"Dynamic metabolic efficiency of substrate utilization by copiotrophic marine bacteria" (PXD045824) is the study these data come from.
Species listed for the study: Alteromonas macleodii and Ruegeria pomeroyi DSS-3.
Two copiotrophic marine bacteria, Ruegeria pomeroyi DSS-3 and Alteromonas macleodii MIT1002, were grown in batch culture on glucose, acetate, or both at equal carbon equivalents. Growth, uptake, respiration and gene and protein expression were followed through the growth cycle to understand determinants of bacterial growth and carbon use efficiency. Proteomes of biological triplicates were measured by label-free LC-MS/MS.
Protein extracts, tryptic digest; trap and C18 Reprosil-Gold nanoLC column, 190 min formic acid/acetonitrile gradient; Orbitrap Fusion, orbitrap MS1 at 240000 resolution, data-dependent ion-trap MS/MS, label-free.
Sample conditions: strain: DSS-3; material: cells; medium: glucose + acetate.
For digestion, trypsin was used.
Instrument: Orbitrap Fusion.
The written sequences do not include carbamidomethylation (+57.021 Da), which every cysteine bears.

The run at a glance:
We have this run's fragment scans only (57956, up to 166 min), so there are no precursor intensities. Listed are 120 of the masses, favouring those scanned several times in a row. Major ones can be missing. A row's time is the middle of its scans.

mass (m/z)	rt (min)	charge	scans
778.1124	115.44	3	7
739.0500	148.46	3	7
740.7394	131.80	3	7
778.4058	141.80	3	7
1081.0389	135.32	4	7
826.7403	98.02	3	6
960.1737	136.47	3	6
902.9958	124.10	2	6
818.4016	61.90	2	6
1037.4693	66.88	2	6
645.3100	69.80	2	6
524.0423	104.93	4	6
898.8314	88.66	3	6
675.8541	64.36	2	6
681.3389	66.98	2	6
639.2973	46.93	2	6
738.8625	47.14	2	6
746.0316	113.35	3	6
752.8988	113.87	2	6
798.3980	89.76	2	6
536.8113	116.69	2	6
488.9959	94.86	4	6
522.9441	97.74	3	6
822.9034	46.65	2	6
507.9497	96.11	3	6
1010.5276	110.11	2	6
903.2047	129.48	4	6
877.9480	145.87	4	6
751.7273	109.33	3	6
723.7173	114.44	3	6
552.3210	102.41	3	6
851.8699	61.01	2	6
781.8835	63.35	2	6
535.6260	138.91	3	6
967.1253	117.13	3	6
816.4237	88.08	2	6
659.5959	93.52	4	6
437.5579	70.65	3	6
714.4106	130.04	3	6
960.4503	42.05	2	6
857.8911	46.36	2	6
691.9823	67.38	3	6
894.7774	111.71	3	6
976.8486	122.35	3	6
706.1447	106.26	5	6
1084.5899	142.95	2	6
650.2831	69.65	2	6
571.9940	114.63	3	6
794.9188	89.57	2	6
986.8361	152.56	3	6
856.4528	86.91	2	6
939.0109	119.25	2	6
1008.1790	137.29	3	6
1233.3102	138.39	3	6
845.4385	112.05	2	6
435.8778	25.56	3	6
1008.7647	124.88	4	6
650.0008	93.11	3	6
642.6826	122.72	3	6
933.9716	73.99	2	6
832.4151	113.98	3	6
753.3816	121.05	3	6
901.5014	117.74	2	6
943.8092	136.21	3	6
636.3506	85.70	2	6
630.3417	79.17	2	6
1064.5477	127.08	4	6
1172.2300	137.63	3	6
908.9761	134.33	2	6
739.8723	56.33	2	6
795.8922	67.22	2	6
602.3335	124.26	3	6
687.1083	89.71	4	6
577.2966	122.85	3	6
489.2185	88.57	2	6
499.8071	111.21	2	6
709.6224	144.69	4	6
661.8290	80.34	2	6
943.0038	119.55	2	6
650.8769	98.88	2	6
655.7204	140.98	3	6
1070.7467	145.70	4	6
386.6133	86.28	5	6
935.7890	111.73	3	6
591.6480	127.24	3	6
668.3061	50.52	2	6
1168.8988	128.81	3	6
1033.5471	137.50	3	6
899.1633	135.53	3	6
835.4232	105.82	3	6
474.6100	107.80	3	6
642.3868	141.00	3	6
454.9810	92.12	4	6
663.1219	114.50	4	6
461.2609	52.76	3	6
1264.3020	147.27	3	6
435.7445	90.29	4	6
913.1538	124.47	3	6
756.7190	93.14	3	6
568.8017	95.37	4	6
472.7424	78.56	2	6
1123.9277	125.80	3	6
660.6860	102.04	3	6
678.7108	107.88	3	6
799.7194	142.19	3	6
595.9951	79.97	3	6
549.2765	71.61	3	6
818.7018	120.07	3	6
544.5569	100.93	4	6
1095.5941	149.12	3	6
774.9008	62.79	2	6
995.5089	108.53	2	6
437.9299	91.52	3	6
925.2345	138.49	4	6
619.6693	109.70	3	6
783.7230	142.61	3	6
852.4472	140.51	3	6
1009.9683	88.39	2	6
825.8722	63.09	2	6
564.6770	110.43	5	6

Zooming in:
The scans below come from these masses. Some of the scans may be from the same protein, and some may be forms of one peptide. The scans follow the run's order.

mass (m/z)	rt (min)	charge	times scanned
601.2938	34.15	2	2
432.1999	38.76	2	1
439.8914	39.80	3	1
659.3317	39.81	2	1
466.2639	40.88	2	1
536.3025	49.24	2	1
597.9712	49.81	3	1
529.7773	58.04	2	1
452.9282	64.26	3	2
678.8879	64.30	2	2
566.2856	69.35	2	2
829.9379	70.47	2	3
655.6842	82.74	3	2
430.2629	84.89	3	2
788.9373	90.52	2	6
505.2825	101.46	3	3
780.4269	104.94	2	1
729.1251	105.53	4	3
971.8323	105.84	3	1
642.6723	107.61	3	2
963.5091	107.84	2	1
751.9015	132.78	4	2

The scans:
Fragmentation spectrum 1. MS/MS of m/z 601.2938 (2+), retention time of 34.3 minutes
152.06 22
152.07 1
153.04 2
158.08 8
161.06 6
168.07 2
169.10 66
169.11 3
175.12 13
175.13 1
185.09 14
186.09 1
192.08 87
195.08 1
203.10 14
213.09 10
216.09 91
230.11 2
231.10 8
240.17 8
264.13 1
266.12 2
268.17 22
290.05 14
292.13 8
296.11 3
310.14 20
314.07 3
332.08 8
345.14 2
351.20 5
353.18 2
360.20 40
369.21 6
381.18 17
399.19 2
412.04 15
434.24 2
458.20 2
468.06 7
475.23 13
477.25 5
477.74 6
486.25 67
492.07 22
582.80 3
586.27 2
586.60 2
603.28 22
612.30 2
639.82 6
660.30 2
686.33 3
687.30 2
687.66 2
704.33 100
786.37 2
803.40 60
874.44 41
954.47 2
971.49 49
Matched peaks: 175.12 = y1, 360.20 = y3, 475.23 = y4, 603.28 = y5, 704.33 = y6, 803.40 = y7, 874.44 = y8, 971.49 = y9, 486.25 = y9^2, 231.10 = b2, 399.19 = b4, 458.20 = y4-17, 686.33 = y6-18, 687.30 = y6-17, 786.37 = y7-17, 954.47 = y9-17, 477.25 = y9-18^2, 477.74 = y9-17^2, 213.09 = b2-18, 310.14 = b3-18, 381.18 = b4-18, 203.10 = a2, 169.10 = internal-PA, 186.09 = internal-GQ, 230.11 = internal-TQ, 268.17 = internal-PAV, 345.14 = internal-TQD, 369.21 = internal-TPAV, 612.30 = internal-PAVTQD
Leading candidate: ETPAVTQDGQR [0.99]
Protein: phosphoenolpyruvate--protein phosphotransferase (SPO3034, Q5LP18)

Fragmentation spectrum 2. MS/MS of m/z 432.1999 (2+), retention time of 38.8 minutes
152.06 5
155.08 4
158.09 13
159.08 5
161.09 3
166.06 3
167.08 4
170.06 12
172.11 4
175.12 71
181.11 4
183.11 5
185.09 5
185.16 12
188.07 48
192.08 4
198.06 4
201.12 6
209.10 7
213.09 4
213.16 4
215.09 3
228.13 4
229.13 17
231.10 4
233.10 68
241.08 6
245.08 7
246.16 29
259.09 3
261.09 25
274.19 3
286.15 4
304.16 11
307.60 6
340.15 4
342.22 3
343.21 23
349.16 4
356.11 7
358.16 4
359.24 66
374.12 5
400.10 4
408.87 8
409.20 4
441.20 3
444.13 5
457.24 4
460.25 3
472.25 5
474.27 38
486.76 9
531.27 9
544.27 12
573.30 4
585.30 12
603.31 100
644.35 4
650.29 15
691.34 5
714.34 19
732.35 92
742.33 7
Matched peaks: 175.12 = y1, 246.16 = y2, 359.24 = y3, 474.27 = y4, 603.31 = y5, 732.35 = y6, 261.09 = b2, 158.09 = y1-17, 229.13 = y2-17, 342.22 = y3-17, 457.24 = y4-17, 585.30 = y5-18, 714.34 = y6-18, 233.10 = a2, 231.10 = internal-EE-28, 241.08 = internal-EE-18, 245.08 = internal-ED, 259.09 = internal-EE, 340.15 = internal-EDI-18, 356.11 = internal-EED-18, 358.16 = internal-EDI, 374.12 = internal-EED
Leading candidate: MEEDIAR [0.99]
Protein: phosphoenolpyruvate--protein phosphotransferase (SPO3034, Q5LP18)

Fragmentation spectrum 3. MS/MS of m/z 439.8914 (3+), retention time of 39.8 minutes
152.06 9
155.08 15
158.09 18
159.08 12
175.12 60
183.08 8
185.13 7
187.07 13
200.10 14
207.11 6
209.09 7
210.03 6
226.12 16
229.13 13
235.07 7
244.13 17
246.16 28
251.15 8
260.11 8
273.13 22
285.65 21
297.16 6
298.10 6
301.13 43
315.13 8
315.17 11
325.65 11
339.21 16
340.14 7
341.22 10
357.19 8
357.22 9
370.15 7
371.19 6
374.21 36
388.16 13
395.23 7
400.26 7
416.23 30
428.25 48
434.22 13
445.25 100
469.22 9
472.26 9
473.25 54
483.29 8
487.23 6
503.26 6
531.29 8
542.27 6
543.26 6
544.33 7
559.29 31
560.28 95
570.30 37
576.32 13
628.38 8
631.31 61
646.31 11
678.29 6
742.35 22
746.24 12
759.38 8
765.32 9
Matched peaks: 175.12 = y1, 246.16 = y2, 374.21 = y3, 445.25 = y4, 560.28 = y5, 631.31 = y6, 759.38 = y7, 244.13 = b2, 357.22 = b3, 428.25 = b4, 559.29 = b5, 158.09 = y1-17, 229.13 = y2-17, 357.19 = y3-17, 742.35 = y7-17, 226.12 = b2-18, 339.21 = b3-18, 542.27 = b5-17, 400.26 = a4, 434.22 = precursor-17^3, 159.08 = internal-AD-28, 185.13 = internal-IA, 187.07 = internal-AD, 200.10 = internal-QA, 260.11 = internal-MQ, 315.13 = internal-QAD
Leading candidate: DKIAMQADAQAR [0.99]
Protein: phosphoenolpyruvate--protein phosphotransferase (SPO3034, Q5LP18)

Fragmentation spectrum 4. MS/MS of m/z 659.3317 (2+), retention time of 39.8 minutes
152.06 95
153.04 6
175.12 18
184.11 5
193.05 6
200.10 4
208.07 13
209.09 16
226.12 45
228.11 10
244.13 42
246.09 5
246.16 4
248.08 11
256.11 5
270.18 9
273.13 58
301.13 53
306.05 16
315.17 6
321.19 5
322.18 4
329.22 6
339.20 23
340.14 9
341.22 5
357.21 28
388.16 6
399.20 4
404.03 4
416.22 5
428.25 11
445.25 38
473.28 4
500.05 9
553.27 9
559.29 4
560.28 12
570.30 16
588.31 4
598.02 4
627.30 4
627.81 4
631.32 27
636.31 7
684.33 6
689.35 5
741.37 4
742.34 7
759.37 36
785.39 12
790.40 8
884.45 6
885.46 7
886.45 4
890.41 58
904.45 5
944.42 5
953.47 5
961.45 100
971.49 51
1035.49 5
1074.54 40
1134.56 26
Same neutral mass as scan 3, at another charge and at about the same time. Recurring here: that scan's b4, b5, y1, y2, y4, y5, y6 and y7.
Matched peaks: 175.12 = y1, 246.16 = y2, 445.25 = y4, 560.28 = y5, 631.32 = y6, 759.37 = y7, 890.41 = y8, 961.45 = y9, 1074.54 = y10, 244.13 = b2, 357.21 = b3, 428.25 = b4, 559.29 = b5, 742.34 = y7-17, 944.42 = y9-17, 226.12 = b2-18, 339.20 = b3-18, 741.37 = b7-17, 329.22 = a3, 200.10 = internal-QA
Leading candidate: DKIAMQADAQAR [0.99]
Protein: phosphoenolpyruvate--protein phosphotransferase (SPO3034, Q5LP18)

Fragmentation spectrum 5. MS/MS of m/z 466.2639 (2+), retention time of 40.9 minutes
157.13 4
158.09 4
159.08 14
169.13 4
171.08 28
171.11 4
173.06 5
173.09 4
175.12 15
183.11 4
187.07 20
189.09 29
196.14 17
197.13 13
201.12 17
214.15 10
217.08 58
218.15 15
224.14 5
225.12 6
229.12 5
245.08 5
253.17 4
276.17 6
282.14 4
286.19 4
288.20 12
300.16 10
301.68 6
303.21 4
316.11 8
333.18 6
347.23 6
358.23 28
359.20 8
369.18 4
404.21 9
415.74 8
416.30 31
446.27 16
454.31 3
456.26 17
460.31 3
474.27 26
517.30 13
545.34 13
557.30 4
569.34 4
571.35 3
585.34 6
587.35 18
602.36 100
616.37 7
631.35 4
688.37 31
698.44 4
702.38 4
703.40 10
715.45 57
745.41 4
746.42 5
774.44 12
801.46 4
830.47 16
Matched peaks: 303.21 = y2, 416.30 = y3, 545.34 = y4, 602.36 = y5, 301.68 = y5^2, 715.45 = y6, 358.23 = y6^2, 830.47 = y7, 415.74 = y7^2, 217.08 = b2, 286.19 = y2-17, 585.34 = y5-17, 369.18 = b4-18, 189.09 = a2, 159.08 = internal-GE-28, 171.11 = internal-LG, 187.07 = internal-GE, 201.12 = internal-DL-28, 229.12 = internal-DL, 282.14 = internal-LGE-18, 300.16 = internal-LGE, 456.26 = internal-GELR
Leading candidate: TDLGELRK [0.99]
Protein: phosphoenolpyruvate--protein phosphotransferase (SPO3034, Q5LP18)

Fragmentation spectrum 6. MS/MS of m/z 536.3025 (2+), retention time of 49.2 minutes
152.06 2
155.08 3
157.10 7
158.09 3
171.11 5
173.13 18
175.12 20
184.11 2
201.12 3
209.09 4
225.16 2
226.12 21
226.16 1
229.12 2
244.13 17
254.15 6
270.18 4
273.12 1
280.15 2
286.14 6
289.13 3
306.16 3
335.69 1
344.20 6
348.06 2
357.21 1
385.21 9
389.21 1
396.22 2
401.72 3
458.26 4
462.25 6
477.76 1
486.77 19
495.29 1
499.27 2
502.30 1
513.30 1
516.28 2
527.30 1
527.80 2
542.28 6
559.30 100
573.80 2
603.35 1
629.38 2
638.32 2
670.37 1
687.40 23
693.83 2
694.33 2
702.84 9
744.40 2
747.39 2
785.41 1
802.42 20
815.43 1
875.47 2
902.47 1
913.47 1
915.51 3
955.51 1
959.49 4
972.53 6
Matched peaks: 175.12 = y1, 306.16 = y2, 462.25 = y4, 559.30 = y5, 280.15 = y5^2, 687.40 = y6, 344.20 = y6^2, 802.42 = y7, 401.72 = y7^2, 915.51 = y8, 458.26 = y8^2, 972.53 = y9, 486.77 = y9^2, 157.10 = b2, 270.18 = b3, 385.21 = b4, 513.30 = b5, 158.09 = y1-17, 289.13 = y2-17, 542.28 = y5-17, 670.37 = y6-17, 335.69 = y6-17^2, 955.51 = y9-17, 477.76 = y9-18^2, 495.29 = b5-18, 357.21 = a4, 527.30 = precursor-18^2, 155.08 = internal-PG, 171.11 = internal-GL, 201.12 = internal-LD-28, 226.16 = internal-KP, 229.12 = internal-LD, 244.13 = internal-DK, 254.15 = internal-PGV, 286.14 = internal-GLD, 527.80 = precursor-18^2 M+1
Leading candidate: VGLDKPGVMR [0.99]
Protein: phosphoenolpyruvate--protein phosphotransferase (SPO3034, Q5LP18)

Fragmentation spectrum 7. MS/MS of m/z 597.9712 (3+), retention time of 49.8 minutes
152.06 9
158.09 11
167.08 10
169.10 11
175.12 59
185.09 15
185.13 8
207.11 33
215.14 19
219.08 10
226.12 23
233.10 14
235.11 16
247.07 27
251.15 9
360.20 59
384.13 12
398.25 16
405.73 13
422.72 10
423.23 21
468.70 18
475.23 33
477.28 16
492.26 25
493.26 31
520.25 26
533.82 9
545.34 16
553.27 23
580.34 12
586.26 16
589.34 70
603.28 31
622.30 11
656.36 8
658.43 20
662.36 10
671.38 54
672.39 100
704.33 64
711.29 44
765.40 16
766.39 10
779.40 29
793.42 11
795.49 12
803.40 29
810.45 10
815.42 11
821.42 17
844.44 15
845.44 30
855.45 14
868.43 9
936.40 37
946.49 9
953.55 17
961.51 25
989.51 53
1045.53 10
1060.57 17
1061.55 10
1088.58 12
Against scan 1, the neutral mass is about 590.32 Da heavier. Recurring here: that scan's y1, y3, y4, y5, y6 and y7. Moved by the same mass: scan 1's b2 to 821.42 (b7 here), b4 to 989.51 (b9 here).
Matched peaks: 175.12 = y1, 360.20 = y3, 475.23 = y4, 603.28 = y5, 704.33 = y6, 803.40 = y7, 779.40 = y14^2, 235.11 = b2, 821.42 = b7, 989.51 = b9, 1088.58 = b10, 158.09 = y1-17, 586.26 = y5-17, 207.11 = a2, 793.42 = a7, 961.51 = a9, 1060.57 = a10
Leading candidate: YASIRETPAVTQDGQR [0.99]
Protein: phosphoenolpyruvate--protein phosphotransferase (SPO3034, Q5LP18)

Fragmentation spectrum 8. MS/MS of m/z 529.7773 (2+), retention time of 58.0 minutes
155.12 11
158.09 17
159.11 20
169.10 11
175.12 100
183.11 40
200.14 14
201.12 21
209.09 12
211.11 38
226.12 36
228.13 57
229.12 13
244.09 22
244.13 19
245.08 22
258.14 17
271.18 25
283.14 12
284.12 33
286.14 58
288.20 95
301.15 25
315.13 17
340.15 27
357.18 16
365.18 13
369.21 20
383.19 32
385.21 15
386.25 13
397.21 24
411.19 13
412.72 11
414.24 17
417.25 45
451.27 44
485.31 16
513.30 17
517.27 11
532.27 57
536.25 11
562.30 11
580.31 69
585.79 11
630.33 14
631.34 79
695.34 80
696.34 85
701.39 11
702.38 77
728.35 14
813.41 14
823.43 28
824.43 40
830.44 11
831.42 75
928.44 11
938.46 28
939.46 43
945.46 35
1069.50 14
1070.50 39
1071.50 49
Matched peaks: 175.12 = y1, 288.20 = y2, 417.25 = y3, 532.27 = y4, 631.34 = y5, 702.38 = y6, 831.42 = y7, 945.46 = y8, 228.13 = b2, 357.18 = b3, 158.09 = y1-17, 271.18 = y2-17, 813.41 = y7-18, 928.44 = y8-17, 211.11 = b2-17, 340.15 = b3-17, 411.19 = b4-17, 200.14 = a2, 244.09 = internal-NE, 245.08 = internal-DE, 286.14 = internal-AVD, 315.13 = internal-NEA
Leading candidate: LNEAVDELR [0.99]
Protein: phosphoenolpyruvate--protein phosphotransferase (SPO3034, Q5LP18)

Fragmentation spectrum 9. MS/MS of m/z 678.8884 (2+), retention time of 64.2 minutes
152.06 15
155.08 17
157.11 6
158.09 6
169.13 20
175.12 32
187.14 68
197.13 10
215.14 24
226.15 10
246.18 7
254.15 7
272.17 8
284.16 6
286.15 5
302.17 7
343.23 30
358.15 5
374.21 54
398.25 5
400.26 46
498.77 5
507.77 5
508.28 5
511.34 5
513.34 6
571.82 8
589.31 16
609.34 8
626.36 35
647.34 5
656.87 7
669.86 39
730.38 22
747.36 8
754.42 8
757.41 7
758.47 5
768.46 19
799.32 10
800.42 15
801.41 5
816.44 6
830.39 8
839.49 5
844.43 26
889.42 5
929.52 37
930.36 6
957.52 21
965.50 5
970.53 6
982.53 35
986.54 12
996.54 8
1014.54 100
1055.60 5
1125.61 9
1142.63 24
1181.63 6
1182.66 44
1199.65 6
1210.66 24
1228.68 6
Matched peaks: 246.18 = y2, 343.23 = y3, 400.26 = y4, 513.34 = y5, 768.46 = y8, 1055.60 = y10, 1142.63 = y11, 571.82 = y11^2, 215.14 = b2, 302.17 = b3, 589.31 = b5, 757.41 = b7, 844.43 = b8, 957.52 = b9, 1014.54 = b10, 507.77 = b10^2, 1210.66 = b12, 1125.61 = y11-17, 197.13 = b2-18, 284.16 = b3-18, 996.54 = b10-18, 498.77 = b10-18^2, 187.14 = a2, 816.44 = a8, 929.52 = a9, 986.54 = a10, 1182.66 = a12, 155.08 = internal-GP, 254.15 = internal-GPV
Leading candidate: TLSMRPASIGPVK [0.99]
Protein: phosphoenolpyruvate--protein phosphotransferase (SPO3034, Q5LP18)
Probable second peptide in the scan: RAGIIDQIDAQR, charge 2, m/z 678.37; its peaks: 175.12 = y1, 374.21 = y3, 511.34 = b5, 626.36 = b6, 730.38 = y6, 754.42 = b7, 982.53 = b9, 1181.63 = b11

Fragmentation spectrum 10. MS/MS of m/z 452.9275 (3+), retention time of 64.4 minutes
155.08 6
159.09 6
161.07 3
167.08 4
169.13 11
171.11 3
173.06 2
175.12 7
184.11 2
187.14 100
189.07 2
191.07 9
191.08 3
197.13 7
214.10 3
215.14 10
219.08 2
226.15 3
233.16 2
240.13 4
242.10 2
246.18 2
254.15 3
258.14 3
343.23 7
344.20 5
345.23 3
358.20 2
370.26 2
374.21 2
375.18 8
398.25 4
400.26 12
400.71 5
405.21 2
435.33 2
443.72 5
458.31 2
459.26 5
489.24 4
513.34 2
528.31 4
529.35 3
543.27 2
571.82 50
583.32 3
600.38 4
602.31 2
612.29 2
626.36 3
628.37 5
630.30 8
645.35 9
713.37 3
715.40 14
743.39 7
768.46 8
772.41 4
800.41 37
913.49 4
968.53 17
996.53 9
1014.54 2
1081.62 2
Same neutral mass as scan 9, in a different charge state and at about the same time. The peaks in common include scan 9's b2, b10, y2, y3, y4, y5, y8 and y11^2.
Matched peaks: 246.18 = y2, 343.23 = y3, 400.26 = y4, 513.34 = y5, 600.38 = y6, 768.46 = y8, 528.31 = y10^2, 571.82 = y11^2, 628.37 = y12^2, 215.14 = b2, 1014.54 = b10, 197.13 = b2-18, 996.53 = b10-18, 187.14 = a2, 155.08 = internal-GP, 171.11 = internal-IG, 191.08 = internal-SM-28, 219.08 = internal-SM, 240.13 = internal-SIG-18, 254.15 = internal-GPV, 258.14 = internal-SIG, 375.18 = internal-SMR
Leading candidate: TLSMRPASIGPVK [0.99]
Protein: phosphoenolpyruvate--protein phosphotransferase (SPO3034, Q5LP18)
Probable second peptide in the scan: RAGIIDQIDAQR, charge 3, m/z 452.58; its peaks: 175.12 = y1, 374.21 = y3, 398.25 = b4, 489.24 = y4, 626.36 = b6

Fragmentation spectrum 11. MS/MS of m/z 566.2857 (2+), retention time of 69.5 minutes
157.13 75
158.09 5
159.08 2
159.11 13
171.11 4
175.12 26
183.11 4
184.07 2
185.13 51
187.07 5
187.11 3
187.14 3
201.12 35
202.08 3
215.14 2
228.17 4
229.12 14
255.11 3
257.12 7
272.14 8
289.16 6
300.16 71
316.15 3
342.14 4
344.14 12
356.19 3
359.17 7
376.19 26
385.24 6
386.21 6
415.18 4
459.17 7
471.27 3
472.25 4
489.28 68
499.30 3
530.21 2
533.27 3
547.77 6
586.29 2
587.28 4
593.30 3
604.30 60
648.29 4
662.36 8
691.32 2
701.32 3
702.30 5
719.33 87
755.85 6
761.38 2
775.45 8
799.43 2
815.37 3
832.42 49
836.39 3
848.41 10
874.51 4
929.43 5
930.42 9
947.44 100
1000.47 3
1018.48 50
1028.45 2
Matched peaks: 175.12 = y1, 289.16 = y2, 376.19 = y3, 489.28 = y4, 604.30 = y5, 719.33 = y6, 832.42 = y7, 947.44 = y8, 1018.48 = y9, 185.13 = b2, 300.16 = b3, 158.09 = y1-17, 272.14 = y2-17, 359.17 = y3-17, 471.27 = y4-18, 472.25 = y4-17, 586.29 = y5-18, 587.28 = y5-17, 701.32 = y6-18, 702.30 = y6-17, 929.43 = y8-18, 930.42 = y8-17, 1000.47 = y9-18, 157.13 = a2, 159.08 = internal-AD-28, 183.11 = internal-LS-18, 184.07 = internal-SN-18, 187.07 = internal-AD, 201.12 = internal-LS, 202.08 = internal-SN, 229.12 = internal-DL, 316.15 = internal-DLS, 344.14 = internal-DLD, 415.18 = internal-ADLD, 459.17 = internal-DLDD
Leading candidate: LADLDDLSNR [0.99]
Protein: phosphoenolpyruvate--protein phosphotransferase (SPO3034, Q5LP18)

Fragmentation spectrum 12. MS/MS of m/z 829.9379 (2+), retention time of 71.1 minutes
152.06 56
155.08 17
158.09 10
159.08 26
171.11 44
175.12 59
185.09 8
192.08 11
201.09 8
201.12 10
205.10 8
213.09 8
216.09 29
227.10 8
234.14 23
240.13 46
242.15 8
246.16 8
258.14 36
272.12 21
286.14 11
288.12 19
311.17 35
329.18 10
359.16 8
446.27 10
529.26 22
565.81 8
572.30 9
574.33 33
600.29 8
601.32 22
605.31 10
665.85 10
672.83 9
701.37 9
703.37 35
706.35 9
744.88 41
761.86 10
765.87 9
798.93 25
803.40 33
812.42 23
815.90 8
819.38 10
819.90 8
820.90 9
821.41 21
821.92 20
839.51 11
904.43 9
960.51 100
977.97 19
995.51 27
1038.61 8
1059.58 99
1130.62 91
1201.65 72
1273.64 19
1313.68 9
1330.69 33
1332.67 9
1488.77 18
Matched peaks: 175.12 = y1, 246.16 = y2, 446.27 = y4, 574.33 = y5, 703.37 = y6, 960.51 = y8, 1059.58 = y9, 1130.62 = y10, 565.81 = y10^2, 1201.65 = y11, 601.32 = y11^2, 1330.69 = y12, 665.85 = y12^2, 701.37 = y13^2, 1488.77 = y14, 744.88 = y14^2, 171.11 = b2, 258.14 = b3, 329.18 = b4, 529.26 = b6, 600.29 = b7, 158.09 = y1-17, 1313.68 = y12-17, 240.13 = b3-18, 311.17 = b4-18, 572.30 = a7, 159.08 = internal-SA, 201.09 = internal-AE, 201.12 = internal-LS, 242.15 = internal-AAV, 272.12 = internal-AEA, 288.12 = internal-SAE, 359.16 = internal-SAEA
Leading candidate: GLSAEAAVEKEQSLAR [0.99]
Protein: phosphoenolpyruvate--protein phosphotransferase (SPO3034, Q5LP18)

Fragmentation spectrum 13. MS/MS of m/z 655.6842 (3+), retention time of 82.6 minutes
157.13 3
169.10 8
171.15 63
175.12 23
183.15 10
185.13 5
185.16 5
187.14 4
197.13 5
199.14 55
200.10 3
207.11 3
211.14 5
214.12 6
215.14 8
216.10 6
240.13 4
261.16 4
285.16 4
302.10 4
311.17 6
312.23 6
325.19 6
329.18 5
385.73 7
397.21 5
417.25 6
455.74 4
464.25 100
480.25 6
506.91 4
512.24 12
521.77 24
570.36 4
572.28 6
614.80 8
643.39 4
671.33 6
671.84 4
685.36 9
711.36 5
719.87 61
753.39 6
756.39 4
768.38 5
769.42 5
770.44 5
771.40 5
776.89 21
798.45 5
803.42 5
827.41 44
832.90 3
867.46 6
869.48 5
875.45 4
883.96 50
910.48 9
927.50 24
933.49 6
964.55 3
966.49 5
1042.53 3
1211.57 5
Matched peaks: 175.12 = y1, 417.25 = y3, 927.50 = y7, 464.25 = y7^2, 1042.53 = y8, 521.77 = y8^2, 614.80 = y10^2, 719.87 = y12^2, 776.89 = y13^2, 827.41 = y14^2, 883.96 = y15^2, 933.49 = y16^2, 199.14 = b2, 312.23 = b3, 685.36 = y5-17, 910.48 = y7-17, 455.74 = y7-17^2, 1211.57 = y10-17, 711.36 = y12-17^2, 768.38 = y13-17^2, 171.15 = a2, 157.13 = internal-IA-28, 183.15 = internal-PI-28, 185.13 = internal-IA, 187.14 = internal-IT-28, 197.13 = internal-IT-18, 211.14 = internal-PI, 215.14 = internal-IT, 216.10 = internal-TN, 302.10 = internal-ADD, 311.17 = internal-ITN-18, 325.19 = internal-NPI, 329.18 = internal-ITN, 397.21 = internal-PIAD, 512.24 = internal-PIADD, 753.39 = internal-PQRELE
Leading candidate: VVITNPIADDPQRELER [0.99]
Protein: phosphoenolpyruvate--protein phosphotransferase (SPO3034, Q5LP18)

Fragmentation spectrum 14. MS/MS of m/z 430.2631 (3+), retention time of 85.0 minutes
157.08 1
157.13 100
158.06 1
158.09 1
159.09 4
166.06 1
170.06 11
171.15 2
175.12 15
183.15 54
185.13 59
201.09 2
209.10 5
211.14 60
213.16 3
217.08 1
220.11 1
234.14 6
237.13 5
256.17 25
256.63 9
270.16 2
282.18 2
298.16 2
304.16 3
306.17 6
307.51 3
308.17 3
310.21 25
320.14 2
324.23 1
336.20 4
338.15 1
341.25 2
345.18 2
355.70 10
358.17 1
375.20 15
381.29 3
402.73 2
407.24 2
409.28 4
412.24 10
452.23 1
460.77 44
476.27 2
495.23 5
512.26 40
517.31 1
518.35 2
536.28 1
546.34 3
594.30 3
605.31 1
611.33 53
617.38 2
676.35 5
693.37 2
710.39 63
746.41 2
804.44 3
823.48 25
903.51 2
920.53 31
Matched peaks: 175.12 = y1, 304.16 = y2, 375.20 = y3, 512.26 = y4, 256.63 = y4^2, 611.33 = y5, 306.17 = y5^2, 710.39 = y6, 355.70 = y6^2, 823.48 = y7, 412.24 = y7^2, 920.53 = y8, 460.77 = y8^2, 517.31 = y9^2, 185.13 = b2, 256.17 = b3, 158.09 = y1-17, 358.17 = y3-17, 495.23 = y4-17, 594.30 = y5-17, 693.37 = y6-17, 903.51 = y8-17, 157.13 = a2, 183.15 = internal-IP-28, 201.09 = internal-AE, 209.10 = internal-HA, 211.14 = internal-IP, 213.16 = internal-LV, 237.13 = internal-VH, 282.18 = internal-AIP, 308.17 = internal-VHA, 310.21 = internal-PLV, 320.14 = internal-HAE-18, 324.23 = internal-IPL, 336.20 = internal-VVH, 338.15 = internal-HAE, 407.24 = internal-VVHA, 409.28 = internal-PLVV, 546.34 = internal-PLVVH, 617.38 = internal-PLVVHA
Leading candidate: ALAIPLVVHAER [0.99]
Protein: phosphoenolpyruvate--protein phosphotransferase (SPO3034, Q5LP18)

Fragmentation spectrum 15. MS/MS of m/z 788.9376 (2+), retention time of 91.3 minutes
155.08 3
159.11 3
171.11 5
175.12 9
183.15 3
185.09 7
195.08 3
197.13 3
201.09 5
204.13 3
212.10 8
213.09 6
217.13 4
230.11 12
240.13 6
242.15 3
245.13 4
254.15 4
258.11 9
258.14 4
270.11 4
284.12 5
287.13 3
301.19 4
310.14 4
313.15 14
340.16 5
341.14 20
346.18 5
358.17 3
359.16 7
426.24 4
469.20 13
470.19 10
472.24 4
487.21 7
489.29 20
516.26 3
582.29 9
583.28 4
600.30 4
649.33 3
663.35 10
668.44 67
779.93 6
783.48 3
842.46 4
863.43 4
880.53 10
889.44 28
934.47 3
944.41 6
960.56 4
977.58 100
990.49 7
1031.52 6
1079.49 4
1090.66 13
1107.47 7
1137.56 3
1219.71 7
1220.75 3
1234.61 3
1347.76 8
Matched peaks: 175.12 = y1, 668.44 = y6, 783.48 = y7, 880.53 = y8, 977.58 = y9, 489.29 = y9^2, 1090.66 = y10, 1219.71 = y11, 1347.76 = y13, 230.11 = b2, 287.13 = b3, 358.17 = b4, 487.21 = b5, 600.30 = b6, 960.56 = y9-17, 212.10 = b2-18, 213.09 = b2-17, 270.11 = b3-17, 340.16 = b4-18, 341.14 = b4-17, 469.20 = b5-18, 470.19 = b5-17, 582.29 = b6-18, 779.93 = precursor-18^2, 171.11 = internal-VA, 201.09 = internal-AE, 258.11 = internal-GAE, 310.14 = internal-PPD, 359.16 = internal-TGAE
Leading candidate: QTGAELPPDPILVAR [0.99]
Protein: phosphoenolpyruvate--protein phosphotransferase (SPO3034, Q5LP18)
Probable second peptide in the scan: GAIYHTEDGYINPADVTQAMAK, charge 3, m/z 789.04; its peaks: 242.15 = b3, 649.33 = y6, 863.43 = y8, 934.47 = y9, 944.41 = b9, 1031.52 = y10, 1107.47 = b10

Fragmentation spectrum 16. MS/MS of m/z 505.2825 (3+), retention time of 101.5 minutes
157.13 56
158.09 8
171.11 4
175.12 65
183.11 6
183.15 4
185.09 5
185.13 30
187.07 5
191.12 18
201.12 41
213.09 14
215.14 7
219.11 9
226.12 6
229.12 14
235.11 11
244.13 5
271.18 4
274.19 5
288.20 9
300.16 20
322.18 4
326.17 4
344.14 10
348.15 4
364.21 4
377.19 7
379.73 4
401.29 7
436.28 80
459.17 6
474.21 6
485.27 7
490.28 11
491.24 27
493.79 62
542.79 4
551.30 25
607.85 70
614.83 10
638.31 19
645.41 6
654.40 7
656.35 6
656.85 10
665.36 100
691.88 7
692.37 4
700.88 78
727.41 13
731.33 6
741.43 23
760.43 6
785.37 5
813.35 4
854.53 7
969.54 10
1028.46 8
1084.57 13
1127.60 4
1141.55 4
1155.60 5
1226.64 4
Against scan 11, this peptide measures about 382.27 Da heavier. The peaks in common include scan 11's b2, b3 and y1.
Matched peaks: 175.12 = y1, 288.20 = y2, 401.29 = y3, 379.73 = y6^2, 436.28 = y7^2, 493.79 = y8^2, 551.30 = y9^2, 607.85 = y10^2, 665.36 = y11^2, 700.88 = y12^2, 185.13 = b2, 300.16 = b3, 1226.64 = b11, 158.09 = y1-17, 271.18 = y2-17, 654.40 = y5-17, 741.43 = y6-17, 854.53 = y7-17, 969.54 = y8-17, 485.27 = y8-17^2, 1084.57 = y9-17, 542.79 = y9-17^2, 656.35 = y11-18^2, 656.85 = y11-17^2, 691.88 = y12-18^2, 692.37 = y12-17^2, 157.13 = a2, 183.11 = internal-LS-18, 187.07 = internal-AD, 201.12 = internal-LS, 229.12 = internal-DL, 344.14 = internal-DLD, 459.17 = internal-DLDD
Leading candidate: LADLDDLSNRLLR [0.99]
Protein: phosphoenolpyruvate--protein phosphotransferase (SPO3034, Q5LP18)

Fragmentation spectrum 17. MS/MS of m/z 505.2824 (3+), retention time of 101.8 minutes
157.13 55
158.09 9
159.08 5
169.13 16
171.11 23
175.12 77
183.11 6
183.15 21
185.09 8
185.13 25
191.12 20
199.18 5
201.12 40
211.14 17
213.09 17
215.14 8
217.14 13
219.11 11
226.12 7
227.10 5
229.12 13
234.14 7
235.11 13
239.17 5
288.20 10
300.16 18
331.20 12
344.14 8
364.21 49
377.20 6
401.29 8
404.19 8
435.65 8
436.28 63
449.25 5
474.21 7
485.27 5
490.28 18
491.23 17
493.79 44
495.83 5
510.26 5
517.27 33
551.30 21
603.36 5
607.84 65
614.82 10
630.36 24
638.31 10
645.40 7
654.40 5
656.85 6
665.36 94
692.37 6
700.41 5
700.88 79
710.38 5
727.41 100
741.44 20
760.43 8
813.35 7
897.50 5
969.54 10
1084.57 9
Same precursor as scan 16 and at about the same time. Recurring here: scan 16's y2, y3, y7^2, y8^2, y9^2, y10^2, y11^2 and y12^2.
Matched peaks: 175.12 = y1, 288.20 = y2, 401.29 = y3, 436.28 = y7^2, 493.79 = y8^2, 551.30 = y9^2, 607.84 = y10^2, 665.36 = y11^2, 700.88 = y12^2, 185.13 = b2, 300.16 = b3, 158.09 = y1-17, 654.40 = y5-17, 741.44 = y6-17, 969.54 = y8-17, 485.27 = y8-17^2, 1084.57 = y9-17, 656.85 = y11-17^2, 692.37 = y12-17^2, 510.26 = b5-18, 157.13 = a2, 183.11 = internal-LS-18, 201.12 = internal-LS, 229.12 = internal-DL, 344.14 = internal-DLD
Leading candidate: LADLDDLSNRLLR [0.99]
Protein: phosphoenolpyruvate--protein phosphotransferase (SPO3034, Q5LP18)

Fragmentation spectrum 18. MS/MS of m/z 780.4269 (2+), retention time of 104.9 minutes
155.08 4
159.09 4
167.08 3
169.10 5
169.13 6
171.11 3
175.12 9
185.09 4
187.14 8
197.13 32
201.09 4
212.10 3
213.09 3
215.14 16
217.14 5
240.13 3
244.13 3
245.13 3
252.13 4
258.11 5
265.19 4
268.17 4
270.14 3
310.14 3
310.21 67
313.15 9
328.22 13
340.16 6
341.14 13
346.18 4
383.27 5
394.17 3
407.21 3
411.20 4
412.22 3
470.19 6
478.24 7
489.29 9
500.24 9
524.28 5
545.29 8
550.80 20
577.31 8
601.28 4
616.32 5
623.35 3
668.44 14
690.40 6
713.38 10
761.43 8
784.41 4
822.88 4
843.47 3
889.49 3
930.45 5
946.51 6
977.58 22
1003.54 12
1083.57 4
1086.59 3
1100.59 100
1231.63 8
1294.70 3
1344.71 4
Matched peaks: 175.12 = y1, 407.21 = y3, 478.24 = y4, 577.31 = y5, 690.40 = y6, 761.43 = y7, 889.49 = y8, 946.51 = y9, 1003.54 = y10, 1100.59 = y11, 550.80 = y11^2, 1231.63 = y12, 616.32 = y12^2, 1344.71 = y13, 215.14 = b2, 328.22 = b3, 1083.57 = y11-17, 197.13 = b2-18, 310.21 = b3-18, 187.14 = a2, 155.08 = internal-PG, 171.11 = internal-VA, 212.10 = internal-PGG, 217.14 = internal-LM-28, 245.13 = internal-LM, 340.16 = internal-PGGQ, 346.18 = internal-TLM, 411.20 = internal-PGGQA, 524.28 = internal-PGGQAL
Leading candidate: ITLMPGGQALVATMR as its M+1 isotope [0.90]
Protein: Phosphoserine phosphatase (serB-2, Q5LN59)

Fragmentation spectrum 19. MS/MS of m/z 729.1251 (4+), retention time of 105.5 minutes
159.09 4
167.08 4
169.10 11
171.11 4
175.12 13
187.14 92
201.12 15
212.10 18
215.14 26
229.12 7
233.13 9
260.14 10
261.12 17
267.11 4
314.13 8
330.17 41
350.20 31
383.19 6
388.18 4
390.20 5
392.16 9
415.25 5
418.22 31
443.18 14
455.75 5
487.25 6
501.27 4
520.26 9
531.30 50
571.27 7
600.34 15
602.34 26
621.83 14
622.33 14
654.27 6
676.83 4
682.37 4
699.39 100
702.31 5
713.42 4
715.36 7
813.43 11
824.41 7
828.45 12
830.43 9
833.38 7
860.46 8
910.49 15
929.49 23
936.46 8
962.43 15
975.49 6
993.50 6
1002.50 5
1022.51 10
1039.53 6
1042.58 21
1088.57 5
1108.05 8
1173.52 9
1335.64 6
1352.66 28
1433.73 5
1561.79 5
Matched peaks: 175.12 = y1, 418.22 = y3, 531.30 = y4, 602.34 = y5, 699.39 = y6, 350.20 = y6^2, 813.43 = y7, 910.49 = y8, 455.75 = y8^2, 1039.53 = y9, 1352.66 = y12, 676.83 = y12^2, 936.46 = y16^2, 215.14 = b2, 330.17 = b3, 830.43 = b8, 929.49 = b9, 1042.58 = b10, 1433.73 = b13, 1002.50 = b18^2, 1108.05 = b20^2, 682.37 = y6-17, 1022.51 = y9-17, 1335.64 = y12-17, 993.50 = b18-18^2, 187.14 = a2, 169.10 = internal-PA, 171.11 = internal-IG, 201.12 = internal-LD-28, 212.10 = internal-PN, 229.12 = internal-LD, 233.13 = internal-PY-28, 260.14 = internal-MK, 261.12 = internal-PY, 314.13 = internal-PTD, 388.18 = internal-GSDK, 392.16 = internal-PYM, 443.18 = internal-PTDE, 520.26 = internal-PYMK, 654.27 = internal-PTDEPN, 159.09 = immonium W
Leading candidate: TLDIGSDKVLPYMKPTDEPNPALGWR [0.99]
Protein: phosphoenolpyruvate--protein phosphotransferase (SPO3034, Q5LP18)

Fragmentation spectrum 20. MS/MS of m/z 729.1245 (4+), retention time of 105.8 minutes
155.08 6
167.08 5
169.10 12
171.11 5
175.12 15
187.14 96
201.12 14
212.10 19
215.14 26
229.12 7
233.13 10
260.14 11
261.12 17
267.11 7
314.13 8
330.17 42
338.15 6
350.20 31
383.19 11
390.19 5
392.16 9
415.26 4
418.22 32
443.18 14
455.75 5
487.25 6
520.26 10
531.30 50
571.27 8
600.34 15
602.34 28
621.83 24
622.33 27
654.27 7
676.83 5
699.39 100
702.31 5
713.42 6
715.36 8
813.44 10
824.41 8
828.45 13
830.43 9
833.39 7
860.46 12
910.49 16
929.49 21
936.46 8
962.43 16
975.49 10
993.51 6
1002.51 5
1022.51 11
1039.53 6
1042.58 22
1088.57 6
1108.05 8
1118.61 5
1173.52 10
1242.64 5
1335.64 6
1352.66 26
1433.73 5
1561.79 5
Same precursor as scan 19 and at about the same time. The peaks in common include scan 19's y6^2, y7, y8, y8^2, y9, y12, y12^2 and y16^2.
Matched peaks: 175.12 = y1, 418.22 = y3, 531.30 = y4, 602.34 = y5, 699.39 = y6, 350.20 = y6^2, 813.44 = y7, 910.49 = y8, 455.75 = y8^2, 1039.53 = y9, 1352.66 = y12, 676.83 = y12^2, 936.46 = y16^2, 215.14 = b2, 330.17 = b3, 830.43 = b8, 929.49 = b9, 1042.58 = b10, 1433.73 = b13, 1002.51 = b18^2, 1108.05 = b20^2, 1022.51 = y9-17, 1335.64 = y12-17, 993.51 = b18-18^2, 187.14 = a2, 169.10 = internal-PA, 171.11 = internal-IG, 201.12 = internal-LD-28, 212.10 = internal-PN, 229.12 = internal-LD, 233.13 = internal-PY-28, 260.14 = internal-MK, 261.12 = internal-PY, 314.13 = internal-PTD, 392.16 = internal-PYM, 443.18 = internal-PTDE, 520.26 = internal-PYMK, 654.27 = internal-PTDEPN
Leading candidate: TLDIGSDKVLPYMKPTDEPNPALGWR [0.99]
Protein: phosphoenolpyruvate--protein phosphotransferase (SPO3034, Q5LP18)

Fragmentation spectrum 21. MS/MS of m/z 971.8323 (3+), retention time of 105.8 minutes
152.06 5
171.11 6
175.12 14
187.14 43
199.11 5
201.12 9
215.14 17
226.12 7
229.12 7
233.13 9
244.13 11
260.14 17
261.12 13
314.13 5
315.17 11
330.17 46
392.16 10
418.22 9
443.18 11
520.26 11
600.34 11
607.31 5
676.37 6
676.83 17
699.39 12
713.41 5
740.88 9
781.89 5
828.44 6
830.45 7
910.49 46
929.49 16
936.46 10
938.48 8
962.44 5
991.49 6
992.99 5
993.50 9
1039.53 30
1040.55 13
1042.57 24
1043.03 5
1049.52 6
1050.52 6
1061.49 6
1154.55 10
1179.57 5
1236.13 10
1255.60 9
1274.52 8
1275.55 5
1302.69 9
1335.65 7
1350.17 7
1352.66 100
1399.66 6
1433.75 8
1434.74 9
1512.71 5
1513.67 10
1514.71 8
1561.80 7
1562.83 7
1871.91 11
Same neutral mass as scan 19, at another charge and at about the same time. Recurring here: scan 19's y1, y3, y6, y8, y9, y12, y12^2 and y16^2.
Matched peaks: 175.12 = y1, 418.22 = y3, 699.39 = y6, 910.49 = y8, 1039.53 = y9, 1154.55 = y10, 1255.60 = y11, 1352.66 = y12, 676.83 = y12^2, 740.88 = y13^2, 1871.91 = y16, 936.46 = y16^2, 992.99 = y17^2, 1236.13 = y22^2, 1350.17 = y24^2, 215.14 = b2, 330.17 = b3, 929.49 = b9, 1042.57 = b10, 1302.69 = b12, 993.50 = b18-18^2, 187.14 = a2, 171.11 = internal-IG, 199.11 = internal-PT, 201.12 = internal-LD-28, 229.12 = internal-LD, 233.13 = internal-PY-28, 244.13 = internal-DK, 260.14 = internal-MK, 261.12 = internal-PY, 314.13 = internal-PTD, 392.16 = internal-PYM, 443.18 = internal-PTDE, 520.26 = internal-PYMK
Leading candidate: TLDIGSDKVLPYMKPTDEPNPALGWR [0.99]
Protein: phosphoenolpyruvate--protein phosphotransferase (SPO3034, Q5LP18)

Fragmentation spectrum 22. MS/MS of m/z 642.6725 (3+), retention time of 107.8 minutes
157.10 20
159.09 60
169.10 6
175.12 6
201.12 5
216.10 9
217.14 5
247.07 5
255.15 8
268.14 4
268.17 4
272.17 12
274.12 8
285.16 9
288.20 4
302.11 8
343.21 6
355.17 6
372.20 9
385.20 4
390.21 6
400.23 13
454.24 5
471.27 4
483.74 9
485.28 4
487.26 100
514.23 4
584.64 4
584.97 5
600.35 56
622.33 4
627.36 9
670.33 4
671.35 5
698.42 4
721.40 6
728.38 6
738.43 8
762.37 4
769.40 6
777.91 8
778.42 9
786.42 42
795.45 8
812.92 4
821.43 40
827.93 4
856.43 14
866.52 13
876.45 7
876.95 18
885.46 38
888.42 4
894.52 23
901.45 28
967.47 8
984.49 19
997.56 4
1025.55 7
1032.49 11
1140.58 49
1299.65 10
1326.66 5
Matched peaks: 272.17 = y2, 400.23 = y3, 487.26 = y4, 600.35 = y5, 786.42 = y6, 901.45 = y7, 1032.49 = y8, 1299.65 = y11, 728.38 = y12^2, 777.91 = y13^2, 821.43 = y14^2, 885.46 = y15^2, 157.10 = b2, 285.16 = b3, 627.36 = b6, 795.45 = b8, 894.52 = b9, 1025.55 = b10, 1140.58 = b11, 1326.66 = b12, 827.93 = b15^2, 255.15 = y2-17, 769.40 = y6-17, 385.20 = y6-17^2, 812.92 = y14-17^2, 876.45 = y15-18^2, 876.95 = y15-17^2, 778.42 = b8-17, 866.52 = a9, 997.56 = a10, 169.10 = internal-PA, 201.12 = internal-LS, 216.10 = internal-QS, 247.07 = internal-MD, 268.17 = internal-PAV, 274.12 = internal-DW-28, 302.11 = internal-DW, 343.21 = internal-SVR, 372.20 = internal-SQR, 471.27 = internal-QSVR, 485.28 = internal-LSQR, 514.23 = internal-PAVMD, 159.09 = immonium W
Leading candidate: GVQSVRPAVMDWLSQRP [0.99]
Protein: phosphoenolpyruvate--protein phosphotransferase (SPO3034, Q5LP18)

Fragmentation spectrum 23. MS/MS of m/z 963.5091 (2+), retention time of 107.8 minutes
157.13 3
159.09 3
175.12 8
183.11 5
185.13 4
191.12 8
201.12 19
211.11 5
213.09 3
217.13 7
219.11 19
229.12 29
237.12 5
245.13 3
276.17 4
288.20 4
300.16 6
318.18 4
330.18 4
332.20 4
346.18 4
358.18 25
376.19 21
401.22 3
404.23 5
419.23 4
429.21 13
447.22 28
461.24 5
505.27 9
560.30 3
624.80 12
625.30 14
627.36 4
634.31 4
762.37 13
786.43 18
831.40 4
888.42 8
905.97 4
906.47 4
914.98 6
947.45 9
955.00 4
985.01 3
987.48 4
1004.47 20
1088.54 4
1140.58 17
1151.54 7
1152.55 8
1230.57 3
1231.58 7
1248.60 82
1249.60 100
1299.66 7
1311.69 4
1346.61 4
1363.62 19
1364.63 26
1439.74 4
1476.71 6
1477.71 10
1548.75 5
Same neutral mass as scan 22, at another charge and at about the same time. The peaks in common include scan 22's b6, b11, y6 and y11.
Matched peaks: 786.43 = y6, 1299.66 = y11, 627.36 = b6, 1140.58 = b11, 1439.74 = b13, 905.97 = b16^2, 955.00 = precursor-17^2, 159.09 = immonium W, 906.47 = b16^2 M+1
Leading candidate: GVQSVRPAVMDWLSQRP [0.90]
Protein: phosphoenolpyruvate--protein phosphotransferase (SPO3034, Q5LP18)
Probable second peptide in the scan: EVFALDPFGGQGAETGATR, charge 2, m/z 961.96; its peaks: 175.12 = y1, 229.12 = b2, 276.17 = y2, 376.19 = b3, 404.23 = y4, 447.22 = b4, 505.27 = y5, 560.30 = b5, 634.31 = y6, 762.37 = y8, 947.45 = y10, 1004.47 = y11, 1151.54 = y12, 1248.60 = y13, 1363.62 = y14, 1476.71 = y15

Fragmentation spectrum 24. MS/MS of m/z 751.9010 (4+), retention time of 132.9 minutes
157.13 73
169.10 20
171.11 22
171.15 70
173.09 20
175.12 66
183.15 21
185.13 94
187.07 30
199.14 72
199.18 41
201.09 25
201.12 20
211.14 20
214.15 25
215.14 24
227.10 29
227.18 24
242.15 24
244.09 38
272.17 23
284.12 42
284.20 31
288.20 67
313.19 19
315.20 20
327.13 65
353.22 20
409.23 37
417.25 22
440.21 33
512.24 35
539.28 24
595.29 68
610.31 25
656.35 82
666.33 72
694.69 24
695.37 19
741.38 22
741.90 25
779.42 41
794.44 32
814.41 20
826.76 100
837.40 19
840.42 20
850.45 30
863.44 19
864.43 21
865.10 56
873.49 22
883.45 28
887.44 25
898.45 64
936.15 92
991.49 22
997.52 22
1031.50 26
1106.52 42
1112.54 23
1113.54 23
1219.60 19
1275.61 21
Relative to scan 8, this peptide measures about 1946.03 Da heavier. The peaks in common include that scan's y1, y2 and y3.
Matched peaks: 175.12 = y1, 288.20 = y2, 417.25 = y3, 656.35 = y16^3, 694.69 = y17^3, 826.76 = y21^3, 898.45 = y23^3, 936.15 = y24^3, 199.14 = b2, 863.44 = b23^3, 171.15 = a2, 512.24 = internal-PIADD
Leading candidate: VVITNPIADDPQRELERLNEAVDELR [0.90]
Protein: phosphoenolpyruvate--protein phosphotransferase (SPO3034, Q5LP18)

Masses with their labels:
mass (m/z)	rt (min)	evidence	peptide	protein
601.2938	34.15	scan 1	ETPAVTQDGQR	phosphoenolpyruvate--protein phosphotransferase (Q5LP18)
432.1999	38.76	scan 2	MEEDIAR	phosphoenolpyruvate--protein phosphotransferase (Q5LP18)
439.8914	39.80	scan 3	DKIAMQADAQAR	phosphoenolpyruvate--protein phosphotransferase (Q5LP18)
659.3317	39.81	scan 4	DKIAMQADAQAR	phosphoenolpyruvate--protein phosphotransferase (Q5LP18)
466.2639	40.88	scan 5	TDLGELRK	phosphoenolpyruvate--protein phosphotransferase (Q5LP18)
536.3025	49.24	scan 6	VGLDKPGVMR	phosphoenolpyruvate--protein phosphotransferase (Q5LP18)
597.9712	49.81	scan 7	YASIRETPAVTQDGQR	phosphoenolpyruvate--protein phosphotransferase (Q5LP18)
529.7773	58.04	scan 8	LNEAVDELR	phosphoenolpyruvate--protein phosphotransferase (Q5LP18)
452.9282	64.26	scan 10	TLSMRPASIGPVK	phosphoenolpyruvate--protein phosphotransferase (Q5LP18)
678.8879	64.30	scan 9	TLSMRPASIGPVK	phosphoenolpyruvate--protein phosphotransferase (Q5LP18)
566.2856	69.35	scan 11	LADLDDLSNR	phosphoenolpyruvate--protein phosphotransferase (Q5LP18)
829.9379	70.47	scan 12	GLSAEAAVEKEQSLAR	phosphoenolpyruvate--protein phosphotransferase (Q5LP18)
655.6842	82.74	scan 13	VVITNPIADDPQRELER	phosphoenolpyruvate--protein phosphotransferase (Q5LP18)
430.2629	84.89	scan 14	ALAIPLVVHAER	phosphoenolpyruvate--protein phosphotransferase (Q5LP18)
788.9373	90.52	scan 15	QTGAELPPDPILVAR	phosphoenolpyruvate--protein phosphotransferase (Q5LP18)
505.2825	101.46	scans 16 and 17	LADLDDLSNRLLR	phosphoenolpyruvate--protein phosphotransferase (Q5LP18)
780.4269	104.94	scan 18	ITLMPGGQALVATMR as its M+1 isotope	serB-2
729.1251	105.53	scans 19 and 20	TLDIGSDKVLPYMKPTDEPNPALGWR	phosphoenolpyruvate--protein phosphotransferase (Q5LP18)
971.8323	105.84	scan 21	TLDIGSDKVLPYMKPTDEPNPALGWR	phosphoenolpyruvate--protein phosphotransferase (Q5LP18)
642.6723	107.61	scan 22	GVQSVRPAVMDWLSQRP	phosphoenolpyruvate--protein phosphotransferase (Q5LP18)
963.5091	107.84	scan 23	GVQSVRPAVMDWLSQRP	phosphoenolpyruvate--protein phosphotransferase (Q5LP18)
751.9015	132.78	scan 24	VVITNPIADDPQRELERLNEAVDELR	phosphoenolpyruvate--protein phosphotransferase (Q5LP18)

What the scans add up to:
- Scans 1, 2, 3, 4, 5, 6, 7, 8, 9, 10, 11, 12, 13, 14, 15, 16, 17, 19, 20, 21, 22, 23 and 24: 17 peptides of phosphoenolpyruvate--protein phosphotransferase (SPO3034, Q5LP18). These scans cover residues 204-229, 266-288, 303-315, 323-337, 371-382, 416-443, 508-533, 537-546, 697-709, 715-722 and 731-747 of its 747 residues.